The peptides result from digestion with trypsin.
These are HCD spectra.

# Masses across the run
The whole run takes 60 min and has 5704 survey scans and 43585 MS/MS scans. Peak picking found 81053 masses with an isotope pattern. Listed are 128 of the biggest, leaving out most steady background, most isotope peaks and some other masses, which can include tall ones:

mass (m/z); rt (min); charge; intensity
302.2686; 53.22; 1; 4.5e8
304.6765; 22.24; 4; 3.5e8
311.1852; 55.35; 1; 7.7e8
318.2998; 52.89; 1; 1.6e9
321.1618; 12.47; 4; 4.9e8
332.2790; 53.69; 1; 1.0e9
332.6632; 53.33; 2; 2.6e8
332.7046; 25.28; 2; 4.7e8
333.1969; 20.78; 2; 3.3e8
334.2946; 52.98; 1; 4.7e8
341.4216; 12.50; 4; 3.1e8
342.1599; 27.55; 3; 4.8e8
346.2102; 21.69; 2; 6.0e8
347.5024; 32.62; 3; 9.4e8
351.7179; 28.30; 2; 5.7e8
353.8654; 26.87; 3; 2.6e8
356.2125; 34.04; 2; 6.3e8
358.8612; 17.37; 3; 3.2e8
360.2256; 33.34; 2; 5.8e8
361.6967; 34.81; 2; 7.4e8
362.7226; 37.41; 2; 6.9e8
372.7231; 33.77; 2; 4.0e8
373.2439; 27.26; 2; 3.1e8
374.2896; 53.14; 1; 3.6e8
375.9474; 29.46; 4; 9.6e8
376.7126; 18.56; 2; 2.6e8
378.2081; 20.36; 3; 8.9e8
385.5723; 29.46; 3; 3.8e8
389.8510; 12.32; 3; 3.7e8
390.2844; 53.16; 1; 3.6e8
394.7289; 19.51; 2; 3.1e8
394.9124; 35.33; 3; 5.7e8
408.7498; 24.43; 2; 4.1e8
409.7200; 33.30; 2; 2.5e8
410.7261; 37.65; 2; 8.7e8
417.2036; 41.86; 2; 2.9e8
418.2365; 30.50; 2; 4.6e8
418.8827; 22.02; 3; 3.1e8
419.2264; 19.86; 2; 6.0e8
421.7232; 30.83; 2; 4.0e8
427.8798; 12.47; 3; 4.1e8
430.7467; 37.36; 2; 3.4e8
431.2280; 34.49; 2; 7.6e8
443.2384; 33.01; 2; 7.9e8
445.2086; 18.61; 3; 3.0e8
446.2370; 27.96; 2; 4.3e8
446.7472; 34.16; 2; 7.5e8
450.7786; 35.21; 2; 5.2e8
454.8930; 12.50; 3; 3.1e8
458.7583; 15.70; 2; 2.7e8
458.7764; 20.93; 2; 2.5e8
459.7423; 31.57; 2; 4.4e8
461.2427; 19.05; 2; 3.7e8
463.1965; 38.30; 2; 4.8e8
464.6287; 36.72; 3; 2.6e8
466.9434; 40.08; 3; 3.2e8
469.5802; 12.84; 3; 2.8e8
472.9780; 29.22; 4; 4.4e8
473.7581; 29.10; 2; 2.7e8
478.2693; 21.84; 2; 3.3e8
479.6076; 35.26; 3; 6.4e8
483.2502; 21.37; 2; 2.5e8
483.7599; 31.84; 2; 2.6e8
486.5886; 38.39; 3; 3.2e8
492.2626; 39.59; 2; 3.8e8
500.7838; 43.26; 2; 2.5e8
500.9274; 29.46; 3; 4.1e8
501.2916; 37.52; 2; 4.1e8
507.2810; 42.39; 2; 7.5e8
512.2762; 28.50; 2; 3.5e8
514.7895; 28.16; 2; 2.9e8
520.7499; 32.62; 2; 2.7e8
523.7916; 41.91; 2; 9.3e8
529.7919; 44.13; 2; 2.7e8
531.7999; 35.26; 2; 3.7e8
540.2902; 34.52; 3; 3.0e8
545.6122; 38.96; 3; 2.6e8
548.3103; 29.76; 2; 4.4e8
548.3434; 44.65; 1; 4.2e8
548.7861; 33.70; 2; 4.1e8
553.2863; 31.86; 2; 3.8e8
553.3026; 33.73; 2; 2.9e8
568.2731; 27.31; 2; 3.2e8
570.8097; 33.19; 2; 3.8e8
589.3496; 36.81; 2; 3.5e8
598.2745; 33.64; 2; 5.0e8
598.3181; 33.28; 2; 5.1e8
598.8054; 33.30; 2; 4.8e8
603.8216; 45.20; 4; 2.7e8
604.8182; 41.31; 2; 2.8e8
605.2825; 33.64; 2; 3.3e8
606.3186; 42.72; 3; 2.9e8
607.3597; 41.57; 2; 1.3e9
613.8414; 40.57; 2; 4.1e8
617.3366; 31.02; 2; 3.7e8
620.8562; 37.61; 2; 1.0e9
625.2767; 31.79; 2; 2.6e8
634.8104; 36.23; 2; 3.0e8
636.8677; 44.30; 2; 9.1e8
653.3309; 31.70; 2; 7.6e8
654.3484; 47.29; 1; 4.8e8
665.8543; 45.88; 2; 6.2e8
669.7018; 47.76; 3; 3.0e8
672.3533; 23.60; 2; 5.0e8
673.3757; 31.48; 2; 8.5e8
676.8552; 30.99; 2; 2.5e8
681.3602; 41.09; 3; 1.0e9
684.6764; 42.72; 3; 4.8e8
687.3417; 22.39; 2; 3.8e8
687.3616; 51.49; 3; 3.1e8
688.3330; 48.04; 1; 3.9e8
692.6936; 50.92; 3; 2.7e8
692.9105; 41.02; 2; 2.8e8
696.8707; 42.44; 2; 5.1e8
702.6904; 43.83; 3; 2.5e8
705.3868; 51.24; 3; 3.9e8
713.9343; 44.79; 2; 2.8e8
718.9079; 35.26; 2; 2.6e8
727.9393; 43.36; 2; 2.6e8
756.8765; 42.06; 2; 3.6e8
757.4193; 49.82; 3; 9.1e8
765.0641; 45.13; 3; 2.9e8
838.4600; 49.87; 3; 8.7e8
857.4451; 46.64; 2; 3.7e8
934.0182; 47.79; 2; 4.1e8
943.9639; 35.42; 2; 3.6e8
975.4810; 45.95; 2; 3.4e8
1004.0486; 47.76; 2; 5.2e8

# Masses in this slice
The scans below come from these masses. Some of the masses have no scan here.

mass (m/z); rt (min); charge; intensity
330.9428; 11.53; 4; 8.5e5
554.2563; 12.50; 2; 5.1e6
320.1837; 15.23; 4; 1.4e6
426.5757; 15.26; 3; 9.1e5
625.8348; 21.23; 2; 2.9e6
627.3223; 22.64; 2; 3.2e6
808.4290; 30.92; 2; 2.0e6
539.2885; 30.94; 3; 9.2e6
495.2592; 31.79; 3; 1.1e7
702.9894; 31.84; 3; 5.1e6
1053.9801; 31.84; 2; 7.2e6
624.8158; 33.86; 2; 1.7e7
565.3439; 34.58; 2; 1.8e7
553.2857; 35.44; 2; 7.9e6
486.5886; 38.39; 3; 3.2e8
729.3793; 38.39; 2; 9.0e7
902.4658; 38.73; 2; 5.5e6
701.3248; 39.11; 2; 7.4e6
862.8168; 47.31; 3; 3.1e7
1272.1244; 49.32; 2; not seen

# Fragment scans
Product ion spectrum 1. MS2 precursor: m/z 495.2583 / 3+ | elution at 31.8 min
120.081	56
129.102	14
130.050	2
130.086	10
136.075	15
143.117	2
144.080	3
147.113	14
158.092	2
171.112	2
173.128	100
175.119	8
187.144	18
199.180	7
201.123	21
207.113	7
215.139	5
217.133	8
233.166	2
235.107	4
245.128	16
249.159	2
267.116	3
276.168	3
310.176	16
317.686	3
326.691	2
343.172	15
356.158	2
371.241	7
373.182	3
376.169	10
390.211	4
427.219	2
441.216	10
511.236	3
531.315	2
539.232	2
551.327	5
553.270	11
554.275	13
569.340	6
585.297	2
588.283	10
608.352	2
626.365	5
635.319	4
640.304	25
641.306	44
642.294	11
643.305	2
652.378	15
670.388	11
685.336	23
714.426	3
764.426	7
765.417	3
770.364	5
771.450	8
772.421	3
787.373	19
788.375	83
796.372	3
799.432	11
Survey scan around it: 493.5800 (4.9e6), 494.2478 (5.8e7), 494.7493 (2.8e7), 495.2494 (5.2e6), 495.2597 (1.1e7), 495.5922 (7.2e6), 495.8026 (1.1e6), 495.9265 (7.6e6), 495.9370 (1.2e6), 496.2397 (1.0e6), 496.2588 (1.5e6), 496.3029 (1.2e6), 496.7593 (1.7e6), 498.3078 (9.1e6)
Fragment matches: 120.081 F immonium, 685.336 y5, 187.144 a2, 310.176 y2, 136.075 Y immonium, 343.172 y5^2, 652.378 b6-H2O, 147.113 y1, 129.102 y1-H2O, 670.388 b6, 799.432 b7, 376.169 internal-PFM, 441.216 y3, 588.283 y4, 130.086 y1-NH3, 371.241 b3, 569.340 b5, 215.139 b2, 551.327 b5-H2O, 635.319 y10^2, 276.168 b5-H2O^2, 796.372 y6-H2O, 326.691 b6-H2O^2, 539.232 internal-PFMY
Candidate peptides:
#1 TLRPTTEPFMYK, 99%

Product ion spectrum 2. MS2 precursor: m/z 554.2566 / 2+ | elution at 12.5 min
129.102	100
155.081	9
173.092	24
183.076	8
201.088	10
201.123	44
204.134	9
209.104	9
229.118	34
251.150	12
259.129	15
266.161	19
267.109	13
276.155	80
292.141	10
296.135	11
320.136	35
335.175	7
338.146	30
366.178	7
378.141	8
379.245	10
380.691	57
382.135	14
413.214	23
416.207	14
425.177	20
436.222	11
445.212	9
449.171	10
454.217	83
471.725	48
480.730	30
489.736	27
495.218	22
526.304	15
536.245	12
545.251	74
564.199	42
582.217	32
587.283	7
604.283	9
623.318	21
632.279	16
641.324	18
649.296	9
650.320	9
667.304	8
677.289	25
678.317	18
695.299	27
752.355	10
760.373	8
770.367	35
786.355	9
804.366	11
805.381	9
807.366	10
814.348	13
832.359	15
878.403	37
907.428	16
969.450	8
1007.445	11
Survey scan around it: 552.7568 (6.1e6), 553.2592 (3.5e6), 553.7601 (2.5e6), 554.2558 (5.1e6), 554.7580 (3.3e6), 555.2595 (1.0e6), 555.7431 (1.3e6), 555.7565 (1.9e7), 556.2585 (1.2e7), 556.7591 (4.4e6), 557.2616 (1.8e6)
Fragment matches: 454.217 y7^2, 276.155 y2, 545.251 p-H2O^2, 471.725 b8-H2O^2, 201.123 internal-DI-CO, 564.199 b5-H2O, 770.367 y6, 320.136 b3-H2O, 229.118 internal-DI, 582.217 b5, 338.146 b3, 480.730 b8^2, 489.736 y8^2, 695.299 b6, 677.289 b6-H2O, 173.092 a2, 413.214 y3, 495.218 internal-HEDI, 623.318 y5-H2O, 266.161 internal-HK, 641.324 y5, 907.428 y7, 526.304 y4, 832.359 b7, 259.129 y2-NH3, 382.135 internal-HED, 267.109 internal-HE, 814.348 b7-H2O, 251.150 internal-IH, 804.366 a7, 201.088 b2, 379.245 internal-IHK, 752.355 y6-H2O, 209.104 internal-AH, 445.212 y7-H2O^2, 667.304 a6, 183.076 b2-H2O, 366.178 internal-DIH
Candidate peptides:
#1 EAHEDIHKE, 99%

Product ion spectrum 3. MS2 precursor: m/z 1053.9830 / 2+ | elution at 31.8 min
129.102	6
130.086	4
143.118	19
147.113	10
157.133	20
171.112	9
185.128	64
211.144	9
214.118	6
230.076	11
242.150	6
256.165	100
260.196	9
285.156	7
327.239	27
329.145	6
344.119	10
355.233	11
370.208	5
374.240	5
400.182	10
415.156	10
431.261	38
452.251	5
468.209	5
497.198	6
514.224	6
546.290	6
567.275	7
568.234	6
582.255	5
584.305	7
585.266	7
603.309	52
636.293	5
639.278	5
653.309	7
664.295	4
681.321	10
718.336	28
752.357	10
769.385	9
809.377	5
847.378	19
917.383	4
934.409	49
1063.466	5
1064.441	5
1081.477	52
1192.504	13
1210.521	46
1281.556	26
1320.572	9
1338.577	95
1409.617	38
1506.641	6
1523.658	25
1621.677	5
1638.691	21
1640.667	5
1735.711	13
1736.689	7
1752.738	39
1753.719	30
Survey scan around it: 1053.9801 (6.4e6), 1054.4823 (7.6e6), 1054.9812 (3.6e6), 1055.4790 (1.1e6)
Fragment matches: 256.165 b3, 1338.577 y13, 185.128 b2, 1081.477 y10, 603.309 y6, 934.409 y9, 1210.521 y11, 1752.738 y17, 1409.617 y14, 431.261 y4, 718.336 y7, 327.239 a4, 1281.556 y12, 1523.658 y15, 1638.691 y16, 157.133 a2, 847.378 y8, 143.118 internal-AV-CO, 1735.711 y17-NH3, 1192.504 y11-H2O, 355.233 b4, 230.076 internal-ND, 415.156 internal-NDNA, 681.321 b7-NH3, 344.119 internal-NDN, 752.357 b8-NH3, 400.182 internal-AVND, 147.113 y1, 260.196 y2, 769.385 b8, 1320.572 y13-H2O, 171.112 internal-AV, 285.156 internal-AVN, 584.305 b6, 567.275 b6-NH3, 546.290 y5, 329.145 internal-VND, 129.102 y1-H2O, 214.118 internal-VN, 1506.641 y15-NH3, 242.150 internal-AAV, 1063.466 y10-H2O, 374.240 y3, 809.377 b9-NH3, 452.251 b5-NH3, 917.383 y9-NH3, 130.086 y1-NH3
Candidate peptides:
#1 LAAVNDNAGAEFSEDGDGNLK, 99%

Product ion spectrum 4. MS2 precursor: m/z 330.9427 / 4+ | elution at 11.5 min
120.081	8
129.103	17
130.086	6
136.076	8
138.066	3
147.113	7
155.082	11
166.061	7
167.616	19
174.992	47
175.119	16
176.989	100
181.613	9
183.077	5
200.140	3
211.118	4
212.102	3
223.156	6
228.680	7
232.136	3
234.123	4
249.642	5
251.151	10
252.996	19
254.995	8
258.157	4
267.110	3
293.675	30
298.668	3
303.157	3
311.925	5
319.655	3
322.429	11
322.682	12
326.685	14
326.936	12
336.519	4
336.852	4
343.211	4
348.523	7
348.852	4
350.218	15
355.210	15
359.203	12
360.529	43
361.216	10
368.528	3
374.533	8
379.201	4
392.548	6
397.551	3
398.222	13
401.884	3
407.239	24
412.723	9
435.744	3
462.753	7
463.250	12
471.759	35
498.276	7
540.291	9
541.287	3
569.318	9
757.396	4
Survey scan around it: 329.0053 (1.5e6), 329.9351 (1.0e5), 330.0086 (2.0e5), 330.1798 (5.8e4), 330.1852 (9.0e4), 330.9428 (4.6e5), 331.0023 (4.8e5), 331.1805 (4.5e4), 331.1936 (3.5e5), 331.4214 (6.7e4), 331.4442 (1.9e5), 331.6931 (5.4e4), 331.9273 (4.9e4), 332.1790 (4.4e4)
Fragment matches: 360.529 y9^3, 471.759 y8^2, 293.675 y5^2, 407.239 y7^2, 175.119 y1, 350.218 y6^2, 326.685 p-NH3^4, 398.222 y10^3, 359.203 y3, 326.936 p-NH3^4 iso1, 463.250 y8-NH3^2, 540.291 y9^2, 181.613 b3-NH3^2, 569.318 y5-NH3, 462.753 y8-H2O^2, 498.276 y4-NH3, 249.642 y4-NH3^2, 258.157 y4^2, 303.157 b5-NH3^2
Candidate peptides:
#1 KLHENIARPSR, 99%

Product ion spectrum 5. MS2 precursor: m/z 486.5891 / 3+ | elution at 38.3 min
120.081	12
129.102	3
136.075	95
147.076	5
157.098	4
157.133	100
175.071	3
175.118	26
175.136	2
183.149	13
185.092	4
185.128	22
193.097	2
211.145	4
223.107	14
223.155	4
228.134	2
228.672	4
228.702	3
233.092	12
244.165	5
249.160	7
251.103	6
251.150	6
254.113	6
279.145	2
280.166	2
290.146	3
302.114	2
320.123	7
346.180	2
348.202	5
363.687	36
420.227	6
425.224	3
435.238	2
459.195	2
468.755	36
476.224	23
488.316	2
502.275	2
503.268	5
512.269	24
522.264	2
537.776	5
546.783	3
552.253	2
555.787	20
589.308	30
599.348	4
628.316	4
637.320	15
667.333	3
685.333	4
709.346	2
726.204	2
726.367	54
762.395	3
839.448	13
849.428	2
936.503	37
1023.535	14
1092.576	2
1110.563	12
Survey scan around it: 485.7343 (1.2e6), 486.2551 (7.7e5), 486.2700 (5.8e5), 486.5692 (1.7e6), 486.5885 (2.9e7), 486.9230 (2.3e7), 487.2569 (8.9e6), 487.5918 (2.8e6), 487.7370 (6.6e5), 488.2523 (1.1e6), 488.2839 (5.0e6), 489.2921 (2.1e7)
Fragment matches: 157.133 a2, 136.075 Y immonium, 726.367 y5, 936.503 y7, 363.687 y5^2, 468.755 y7^2, 589.308 y4, 175.118 y1, 512.269 y8^2, 476.224 y3, 185.128 b2, 555.787 y9^2, 637.320 y10^2, 223.107 internal-YS-CO, 1023.535 y8, 839.448 y6, 183.149 internal-PI-CO, 233.092 internal-YS-H2O, 1110.563 y9, 420.227 y6^2, 251.103 internal-YS, 251.150 internal-IH, 348.202 internal-PIH, 147.076 internal-SS-CO, 503.268 y8-H2O^2, 211.145 internal-PI, 185.092 internal-SP, 628.316 y10-H2O^2, 223.155 internal-IH-CO, 157.098 internal-SP-CO, 290.146 y2, 175.071 internal-SS, 546.783 y9-H2O^2, 762.395 internal-PIHIWD, 709.346 y5-NH3, 459.195 y3-NH3, 552.253 internal-HIWD, 302.114 internal-WD
Candidate peptides:
#1 ALYSSPIHIWDR, 99%

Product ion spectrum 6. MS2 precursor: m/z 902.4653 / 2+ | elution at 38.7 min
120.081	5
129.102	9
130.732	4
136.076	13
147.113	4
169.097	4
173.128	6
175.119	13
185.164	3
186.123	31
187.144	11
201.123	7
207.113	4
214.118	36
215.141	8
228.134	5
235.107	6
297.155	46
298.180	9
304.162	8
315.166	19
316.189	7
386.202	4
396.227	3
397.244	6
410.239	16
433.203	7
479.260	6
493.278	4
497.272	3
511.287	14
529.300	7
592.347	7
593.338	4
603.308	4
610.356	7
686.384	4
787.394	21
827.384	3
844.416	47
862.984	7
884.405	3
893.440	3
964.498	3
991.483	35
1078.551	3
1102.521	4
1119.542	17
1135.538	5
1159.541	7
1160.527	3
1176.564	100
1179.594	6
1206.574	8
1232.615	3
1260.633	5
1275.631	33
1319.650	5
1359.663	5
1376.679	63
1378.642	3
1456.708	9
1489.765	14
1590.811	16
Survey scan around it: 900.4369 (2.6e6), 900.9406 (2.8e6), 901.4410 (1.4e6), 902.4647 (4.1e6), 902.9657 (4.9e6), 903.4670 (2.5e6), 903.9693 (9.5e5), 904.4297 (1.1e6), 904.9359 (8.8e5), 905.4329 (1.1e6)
Fragment matches: 844.416 y16-NH3^2, 129.102 y1-H2O, 1206.574 y11, 120.081 F immonium, 1135.538 y10, 1319.650 y12, 147.113 y1, 396.227 b4-H2O, 185.164 a2
Candidate peptides:
#1 VLNSAIANAENNFGLEK, 60%
#2 VNLSAIANAENNFGLEK, 25%
Two adjacent residues could be the other way round.

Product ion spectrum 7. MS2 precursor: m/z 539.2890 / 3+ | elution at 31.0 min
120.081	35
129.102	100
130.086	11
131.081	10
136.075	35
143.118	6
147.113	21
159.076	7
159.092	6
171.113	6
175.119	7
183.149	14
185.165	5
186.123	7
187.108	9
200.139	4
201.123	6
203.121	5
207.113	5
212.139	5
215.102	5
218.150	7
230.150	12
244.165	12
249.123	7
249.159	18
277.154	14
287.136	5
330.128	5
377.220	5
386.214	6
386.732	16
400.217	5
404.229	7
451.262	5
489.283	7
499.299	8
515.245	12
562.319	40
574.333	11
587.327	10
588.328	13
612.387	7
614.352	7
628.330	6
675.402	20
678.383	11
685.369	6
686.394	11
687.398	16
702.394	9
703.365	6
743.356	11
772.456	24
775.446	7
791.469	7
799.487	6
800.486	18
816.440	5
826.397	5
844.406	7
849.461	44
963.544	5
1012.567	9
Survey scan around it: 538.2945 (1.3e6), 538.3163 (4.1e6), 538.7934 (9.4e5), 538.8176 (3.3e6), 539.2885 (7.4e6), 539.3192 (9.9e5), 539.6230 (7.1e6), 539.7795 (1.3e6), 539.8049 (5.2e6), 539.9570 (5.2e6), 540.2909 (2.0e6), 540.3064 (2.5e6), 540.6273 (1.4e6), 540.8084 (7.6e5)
Fragment matches: 129.102 y1-H2O, 562.319 y6, 772.456 y8, 147.113 y1, 675.402 y7, 386.732 y8^2, 515.245 b5, 743.356 b7, 130.086 y1-NH3, 186.123 b2, 249.123 b5-H2O^2, 844.406 b8, 201.123 y4-NH3^2, 628.330 b6, 400.217 b4, 826.397 b8-H2O, 330.128 internal-DVD
Candidate peptides:
#1 GKDVDIDTPIGSGTIK, 99%

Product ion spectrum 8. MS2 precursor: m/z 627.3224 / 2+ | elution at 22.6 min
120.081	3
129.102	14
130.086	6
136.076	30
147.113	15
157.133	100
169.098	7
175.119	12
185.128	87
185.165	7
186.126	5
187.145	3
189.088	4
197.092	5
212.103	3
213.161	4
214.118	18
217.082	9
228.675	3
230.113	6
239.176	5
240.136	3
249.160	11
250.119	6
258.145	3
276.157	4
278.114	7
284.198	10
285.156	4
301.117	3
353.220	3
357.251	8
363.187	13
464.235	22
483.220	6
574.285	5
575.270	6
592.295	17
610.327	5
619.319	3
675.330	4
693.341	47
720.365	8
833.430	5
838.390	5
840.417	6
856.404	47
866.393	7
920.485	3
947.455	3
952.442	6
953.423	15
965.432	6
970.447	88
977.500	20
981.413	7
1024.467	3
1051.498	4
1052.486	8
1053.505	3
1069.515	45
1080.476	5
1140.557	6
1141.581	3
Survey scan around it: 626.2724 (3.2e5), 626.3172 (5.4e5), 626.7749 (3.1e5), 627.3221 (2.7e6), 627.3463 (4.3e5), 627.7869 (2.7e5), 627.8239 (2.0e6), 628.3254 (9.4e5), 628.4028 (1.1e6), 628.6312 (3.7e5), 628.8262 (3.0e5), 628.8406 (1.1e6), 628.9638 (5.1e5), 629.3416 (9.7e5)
Fragment matches: 157.133 a2, 970.447 y8, 185.128 b2, 693.341 y6, 856.404 y7, 1069.515 y9, 136.076 Y immonium, 464.235 y4, 214.118 internal-VN, 592.295 y5, 953.423 y8-NH3, 147.113 y1, 129.102 y1-H2O, 363.187 y3, 284.198 b3, 217.082 internal-SE, 1052.486 y9-NH3, 278.114 internal-NY, 185.165 internal-LV-CO, 575.270 y5-NH3, 250.119 internal-NY-CO, 952.442 y8-H2O, 230.113 internal-TQ, 130.086 y1-NH3, 838.390 y7-H2O, 574.285 y5-H2O, 675.330 y6-H2O, 276.157 y2, 1051.498 y9-H2O, 189.088 internal-TS, 213.161 internal-LV, 212.103 internal-TQ-H2O, 258.145 y2-H2O
Candidate peptides:
#1 ALVNYTQTSEK, 99%

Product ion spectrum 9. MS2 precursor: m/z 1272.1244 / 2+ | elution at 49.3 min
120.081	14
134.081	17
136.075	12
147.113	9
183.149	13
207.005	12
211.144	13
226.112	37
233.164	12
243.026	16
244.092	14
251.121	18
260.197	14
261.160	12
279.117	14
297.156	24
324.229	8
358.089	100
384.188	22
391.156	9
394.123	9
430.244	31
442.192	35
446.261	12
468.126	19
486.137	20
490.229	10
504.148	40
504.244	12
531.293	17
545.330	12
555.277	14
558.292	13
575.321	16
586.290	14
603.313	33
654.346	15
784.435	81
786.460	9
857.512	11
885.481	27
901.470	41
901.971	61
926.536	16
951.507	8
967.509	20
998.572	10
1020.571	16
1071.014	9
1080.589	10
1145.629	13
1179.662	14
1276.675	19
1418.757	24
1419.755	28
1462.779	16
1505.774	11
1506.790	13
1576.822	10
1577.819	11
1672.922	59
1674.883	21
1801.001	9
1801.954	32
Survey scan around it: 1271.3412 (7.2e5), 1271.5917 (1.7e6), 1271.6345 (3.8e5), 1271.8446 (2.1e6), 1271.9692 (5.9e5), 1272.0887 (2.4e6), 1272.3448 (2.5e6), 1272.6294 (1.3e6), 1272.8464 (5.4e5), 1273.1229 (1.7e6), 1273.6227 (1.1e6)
Fragment matches: 784.435 y7, 1672.922 y15, 430.244 y3, 885.481 y8, 297.156 internal-AGAP, 1276.675 y11, 251.121 a2, 531.293 y4, 1462.779 y13, 120.081 F immonium, 244.092 internal-DAG, 279.117 b2, 1145.629 y10, 136.075 Y immonium, 998.572 y9, 394.123 internal-YDD, 147.113 y1
Candidate peptides:
#1 MFYDDAGAPISVMFLTPGVTPWK, 99%

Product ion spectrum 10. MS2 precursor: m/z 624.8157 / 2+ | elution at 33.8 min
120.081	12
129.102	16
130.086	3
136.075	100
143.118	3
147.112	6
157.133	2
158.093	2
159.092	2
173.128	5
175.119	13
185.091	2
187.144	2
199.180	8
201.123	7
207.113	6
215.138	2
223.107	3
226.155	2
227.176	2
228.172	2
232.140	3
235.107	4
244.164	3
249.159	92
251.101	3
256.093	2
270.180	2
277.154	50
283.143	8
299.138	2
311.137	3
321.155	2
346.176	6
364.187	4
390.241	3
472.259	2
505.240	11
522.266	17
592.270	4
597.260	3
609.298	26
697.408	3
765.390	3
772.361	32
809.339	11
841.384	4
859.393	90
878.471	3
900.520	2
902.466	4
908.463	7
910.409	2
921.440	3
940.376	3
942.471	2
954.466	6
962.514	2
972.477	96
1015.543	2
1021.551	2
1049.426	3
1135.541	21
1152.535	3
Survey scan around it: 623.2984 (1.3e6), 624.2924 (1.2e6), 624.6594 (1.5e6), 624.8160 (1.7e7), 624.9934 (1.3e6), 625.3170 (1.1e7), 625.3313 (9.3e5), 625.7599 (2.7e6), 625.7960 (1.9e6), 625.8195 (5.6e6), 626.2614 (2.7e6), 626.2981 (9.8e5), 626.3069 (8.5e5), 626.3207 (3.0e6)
Fragment matches: 136.075 Y immonium, 972.477 y8, 249.159 a2, 859.393 y7, 277.154 b2, 772.361 y6, 609.298 y5, 1135.541 y9, 522.266 y4, 175.119 y1, 505.240 y4-NH3, 201.123 internal-LS, 346.176 internal-YLS-H2O, 954.466 y8-H2O, 173.128 internal-LS-CO, 364.187 internal-YLS, 841.384 y7-H2O, 592.270 y5-NH3, 251.101 internal-SY, 223.107 internal-SY-CO, 390.241 b3, 185.091 internal-SP, 158.093 y1-NH3, 321.155 y2-NH3
Candidate peptides:
#1 IYLSYSPSYR, 99%

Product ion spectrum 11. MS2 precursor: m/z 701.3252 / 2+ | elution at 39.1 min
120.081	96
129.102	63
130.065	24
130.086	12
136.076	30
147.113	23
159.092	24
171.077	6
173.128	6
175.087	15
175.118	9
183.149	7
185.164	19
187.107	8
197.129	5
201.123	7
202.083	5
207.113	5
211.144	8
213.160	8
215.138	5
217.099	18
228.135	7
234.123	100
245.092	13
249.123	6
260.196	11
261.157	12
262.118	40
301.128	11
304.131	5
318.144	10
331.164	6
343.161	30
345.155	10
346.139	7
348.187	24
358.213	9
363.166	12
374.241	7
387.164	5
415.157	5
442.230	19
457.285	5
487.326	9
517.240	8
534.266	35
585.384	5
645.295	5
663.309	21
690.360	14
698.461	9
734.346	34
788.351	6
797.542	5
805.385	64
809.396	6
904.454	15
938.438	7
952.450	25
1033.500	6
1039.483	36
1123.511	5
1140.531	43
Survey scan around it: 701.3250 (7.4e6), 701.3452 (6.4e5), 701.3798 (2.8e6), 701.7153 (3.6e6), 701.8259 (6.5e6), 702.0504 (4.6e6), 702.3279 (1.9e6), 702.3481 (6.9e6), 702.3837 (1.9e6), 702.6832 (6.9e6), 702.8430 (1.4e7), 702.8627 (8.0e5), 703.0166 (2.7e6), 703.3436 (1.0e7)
Fragment matches: 234.123 a2, 120.081 F immonium, 805.385 y7, 129.102 y1-H2O, 1140.531 y10, 262.118 b2, 1039.483 y9, 534.266 y4, 734.346 y6, 952.450 y8, 348.187 y3, 159.092 W immonium, 147.113 y1, 663.309 y5, 245.092 b2-NH3, 363.166 b3, 130.086 y1-NH3, 301.128 internal-WN, 345.155 b3-H2O, 517.240 y4-NH3, 346.139 b3-NH3, 331.164 y3-NH3, 788.351 y7-NH3, 249.123 internal-FT, 645.295 y5-H2O, 1123.511 y10-NH3, 387.164 internal-AEW, 202.083 internal-NS
Candidate peptides:
#1 NFTSFAAEWNSK, 99%

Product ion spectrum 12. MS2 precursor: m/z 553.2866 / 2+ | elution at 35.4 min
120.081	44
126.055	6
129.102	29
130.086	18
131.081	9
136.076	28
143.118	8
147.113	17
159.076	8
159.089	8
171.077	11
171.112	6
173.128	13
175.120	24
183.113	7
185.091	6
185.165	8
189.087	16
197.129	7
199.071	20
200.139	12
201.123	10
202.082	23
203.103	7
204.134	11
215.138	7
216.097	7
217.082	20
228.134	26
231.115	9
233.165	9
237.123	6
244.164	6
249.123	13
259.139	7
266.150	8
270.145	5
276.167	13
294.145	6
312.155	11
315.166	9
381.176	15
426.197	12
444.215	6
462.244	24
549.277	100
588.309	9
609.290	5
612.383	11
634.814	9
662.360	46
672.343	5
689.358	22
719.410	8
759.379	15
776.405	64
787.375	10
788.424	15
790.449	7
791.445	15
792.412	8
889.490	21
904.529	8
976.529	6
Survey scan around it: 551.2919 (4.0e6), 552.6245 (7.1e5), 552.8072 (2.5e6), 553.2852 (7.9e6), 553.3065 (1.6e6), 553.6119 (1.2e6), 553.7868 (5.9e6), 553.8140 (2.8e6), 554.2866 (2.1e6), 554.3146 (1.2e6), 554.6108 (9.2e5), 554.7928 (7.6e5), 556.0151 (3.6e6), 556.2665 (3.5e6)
Fragment matches: 549.277 y4, 776.405 y6, 662.360 y5, 228.134 internal-LN, 175.120 y1, 462.244 y3, 889.490 y7, 199.071 b2-H2O, 217.082 b2, 189.087 a2, 759.379 y6-NH3, 276.167 y2, 173.128 internal-SL-CO, 200.139 internal-LN-CO, 426.197 b4-H2O, 312.155 b3-H2O, 201.123 internal-SL, 315.166 internal-SLN, 159.089 W immonium, 183.113 internal-SL-H2O, 259.139 y2-NH3, 976.529 y8, 444.215 b4
Candidate peptides:
#1 ESLNISWTR, 99%

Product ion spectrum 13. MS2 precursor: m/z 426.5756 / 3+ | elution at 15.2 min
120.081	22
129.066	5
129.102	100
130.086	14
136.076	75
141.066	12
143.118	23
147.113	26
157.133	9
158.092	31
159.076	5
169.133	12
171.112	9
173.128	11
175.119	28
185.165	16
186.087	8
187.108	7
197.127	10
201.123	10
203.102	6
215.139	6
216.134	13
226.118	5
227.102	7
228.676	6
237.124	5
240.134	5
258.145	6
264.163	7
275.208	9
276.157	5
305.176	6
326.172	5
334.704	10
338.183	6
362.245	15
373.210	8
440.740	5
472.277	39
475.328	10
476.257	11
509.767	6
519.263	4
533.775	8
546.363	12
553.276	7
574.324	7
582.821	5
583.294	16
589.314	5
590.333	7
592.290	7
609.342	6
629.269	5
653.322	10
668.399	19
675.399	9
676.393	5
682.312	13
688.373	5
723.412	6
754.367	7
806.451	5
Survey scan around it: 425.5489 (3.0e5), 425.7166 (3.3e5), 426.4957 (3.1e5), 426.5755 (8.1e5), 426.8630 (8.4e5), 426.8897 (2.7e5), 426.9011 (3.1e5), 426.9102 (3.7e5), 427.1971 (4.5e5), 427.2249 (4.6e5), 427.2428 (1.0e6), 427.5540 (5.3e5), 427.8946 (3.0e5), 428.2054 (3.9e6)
Fragment matches: 129.102 y1-H2O, 472.277 b4, 147.113 y1, 362.245 y3, 130.086 y1-NH3, 546.363 y5, 475.328 y4, 275.208 y2, 675.399 y6, 509.767 y9-H2O^2, 582.821 y10^2, 806.451 y7
Candidate peptides:
#1 LKETMEAISKK, 99%

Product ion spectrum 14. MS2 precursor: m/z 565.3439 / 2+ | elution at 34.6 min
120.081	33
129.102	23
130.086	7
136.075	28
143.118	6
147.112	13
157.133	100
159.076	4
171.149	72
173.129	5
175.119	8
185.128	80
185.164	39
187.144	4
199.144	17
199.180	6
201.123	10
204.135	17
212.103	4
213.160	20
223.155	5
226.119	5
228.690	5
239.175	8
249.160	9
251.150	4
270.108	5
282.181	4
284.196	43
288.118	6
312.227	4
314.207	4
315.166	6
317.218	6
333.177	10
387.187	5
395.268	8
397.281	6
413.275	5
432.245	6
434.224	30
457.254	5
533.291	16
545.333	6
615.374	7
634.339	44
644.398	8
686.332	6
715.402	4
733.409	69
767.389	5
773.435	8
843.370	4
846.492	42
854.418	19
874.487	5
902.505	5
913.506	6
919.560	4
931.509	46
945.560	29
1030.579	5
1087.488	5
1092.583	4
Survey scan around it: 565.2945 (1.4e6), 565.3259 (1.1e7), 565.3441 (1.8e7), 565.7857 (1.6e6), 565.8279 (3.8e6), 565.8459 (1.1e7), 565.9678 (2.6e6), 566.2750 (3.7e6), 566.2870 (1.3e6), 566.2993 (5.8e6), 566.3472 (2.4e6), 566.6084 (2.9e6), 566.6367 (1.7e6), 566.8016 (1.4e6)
Fragment matches: 157.133 a2, 185.128 b2, 733.409 y7, 634.339 y6, 284.196 b3, 846.492 y8, 185.164 internal-IV-CO, 434.224 y4, 945.560 y9, 129.102 y1-H2O, 213.160 internal-IV, 204.135 y2, 533.291 y5, 147.112 y1, 201.123 internal-VT, 333.177 y3, 130.086 y1-NH3, 315.166 y3-H2O, 397.281 b4, 288.118 internal-TEG, 387.187 internal-VTEG, 413.275 internal-VIVT, 173.129 internal-VT-CO, 270.108 internal-TEG-H2O, 715.402 y7-H2O, 312.227 internal-VIV, 314.207 internal-IVT
Candidate peptides:
#1 AIVIVTVTEGK, 99%

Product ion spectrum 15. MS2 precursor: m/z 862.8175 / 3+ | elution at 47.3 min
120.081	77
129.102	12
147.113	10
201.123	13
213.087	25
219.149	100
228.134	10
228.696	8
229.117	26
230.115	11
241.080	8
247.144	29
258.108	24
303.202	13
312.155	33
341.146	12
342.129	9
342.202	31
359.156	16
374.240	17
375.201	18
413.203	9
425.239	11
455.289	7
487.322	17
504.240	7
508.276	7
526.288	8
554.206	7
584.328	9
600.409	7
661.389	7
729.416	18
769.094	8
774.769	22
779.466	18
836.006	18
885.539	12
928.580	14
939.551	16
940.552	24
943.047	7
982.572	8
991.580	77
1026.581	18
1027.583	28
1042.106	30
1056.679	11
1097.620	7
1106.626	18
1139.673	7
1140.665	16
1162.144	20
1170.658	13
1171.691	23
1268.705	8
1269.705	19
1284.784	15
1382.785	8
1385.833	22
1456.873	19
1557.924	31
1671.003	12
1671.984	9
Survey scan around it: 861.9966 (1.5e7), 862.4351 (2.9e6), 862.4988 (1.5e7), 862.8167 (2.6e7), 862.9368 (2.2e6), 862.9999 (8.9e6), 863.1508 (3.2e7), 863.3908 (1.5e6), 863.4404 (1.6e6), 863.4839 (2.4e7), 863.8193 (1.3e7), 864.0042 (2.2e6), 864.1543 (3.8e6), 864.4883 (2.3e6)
Fragment matches: 219.149 a2, 120.081 F immonium, 991.580 y19^2, 312.155 internal-PDV, 1557.924 y15, 1042.106 y20^2, 247.144 b2, 229.117 internal-LD, 213.087 internal-PD, 258.108 internal-QE, 1171.691 y11, 1385.833 y13, 1162.144 b22-H2O^2, 1456.873 y14, 779.466 y15^2, 1106.626 y21^2, 836.006 y16^2, 375.201 b3, 487.322 y5, 374.240 y4, 359.156 internal-QET, 1284.784 y12, 928.580 y9, 303.202 y3, 201.123 internal-LD-CO, 1170.658 y22^2, 1671.003 y16, 129.102 y1-H2O, 885.539 y17^2, 341.146 internal-QET-H2O, 230.115 internal-QE-CO, 425.239 internal-PDVI, 1056.679 y10, 228.134 internal-VQ, 147.113 y1, 413.203 internal-TPDV, 982.572 y19-H2O^2, 526.288 internal-PDVIT, 1097.620 y21-H2O^2, 504.240 b4, 600.409 y6, 943.047 y18^2
Candidate peptides:
#1 FVQETPDVITATLDKTNLILAGVK, 99%

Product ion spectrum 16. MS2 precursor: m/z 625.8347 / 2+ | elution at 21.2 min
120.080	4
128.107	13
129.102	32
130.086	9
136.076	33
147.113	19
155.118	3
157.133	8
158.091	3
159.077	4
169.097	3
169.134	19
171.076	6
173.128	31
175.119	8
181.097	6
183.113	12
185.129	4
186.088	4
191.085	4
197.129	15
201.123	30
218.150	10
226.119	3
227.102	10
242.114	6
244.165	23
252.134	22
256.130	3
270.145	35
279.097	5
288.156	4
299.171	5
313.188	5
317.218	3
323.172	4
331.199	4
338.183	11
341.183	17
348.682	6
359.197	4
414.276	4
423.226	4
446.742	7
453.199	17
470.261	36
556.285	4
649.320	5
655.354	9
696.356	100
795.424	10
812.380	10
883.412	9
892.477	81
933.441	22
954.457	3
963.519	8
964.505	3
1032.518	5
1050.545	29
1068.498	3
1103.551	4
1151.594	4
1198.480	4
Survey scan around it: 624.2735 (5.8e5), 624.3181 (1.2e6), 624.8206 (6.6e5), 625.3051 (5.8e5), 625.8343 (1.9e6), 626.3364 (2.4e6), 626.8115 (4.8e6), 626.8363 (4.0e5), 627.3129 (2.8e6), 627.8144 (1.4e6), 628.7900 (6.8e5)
Fragment matches: 696.356 y6, 892.477 y8, 470.261 y4, 270.145 b3-H2O, 129.102 y1-H2O, 173.128 a2, 201.123 b2, 1050.545 y10, 244.165 y2, 169.134 internal-PV-CO, 147.113 y1, 341.183 b4-H2O, 453.199 internal-PEPE, 197.129 internal-PV, 183.113 b2-H2O, 795.424 y7, 227.102 internal-PE, 130.086 y1-NH3, 963.519 y9, 446.742 y8^2, 348.682 y6^2, 649.320 internal-PVPEPE, 1151.594 y11, 288.156 b3, 359.197 b4, 331.199 a4, 159.077 internal-SA, 423.226 internal-PVPE, 169.097 internal-AP, 256.130 internal-SAP
Candidate peptides:
#1 VTSAPVPEPEPK, 99%

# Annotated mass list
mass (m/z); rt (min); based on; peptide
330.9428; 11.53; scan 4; KLHENIARPSR
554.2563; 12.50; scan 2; EAHEDIHKE
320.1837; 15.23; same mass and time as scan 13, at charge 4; LKETMEAISKK
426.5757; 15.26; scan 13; LKETMEAISKK
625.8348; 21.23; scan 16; VTSAPVPEPEPK
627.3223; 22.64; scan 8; ALVNYTQTSEK
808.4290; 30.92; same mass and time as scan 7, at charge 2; GKDVDIDTPIGSGTIK
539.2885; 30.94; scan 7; GKDVDIDTPIGSGTIK
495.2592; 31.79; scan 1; TLRPTTEPFMYK
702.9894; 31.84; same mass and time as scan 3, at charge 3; LAAVNDNAGAEFSEDGDGNLK
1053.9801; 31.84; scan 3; LAAVNDNAGAEFSEDGDGNLK
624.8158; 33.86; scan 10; IYLSYSPSYR
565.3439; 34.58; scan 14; AIVIVTVTEGK
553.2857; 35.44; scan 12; ESLNISWTR
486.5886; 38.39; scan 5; ALYSSPIHIWDR
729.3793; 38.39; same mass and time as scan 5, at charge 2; ALYSSPIHIWDR
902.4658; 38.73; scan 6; VLNSAIANAENNFGLEK (uncertain)
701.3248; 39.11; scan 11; NFTSFAAEWNSK
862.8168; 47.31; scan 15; FVQETPDVITATLDKTNLILAGVK
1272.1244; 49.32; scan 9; MFYDDAGAPISVMFLTPGVTPWK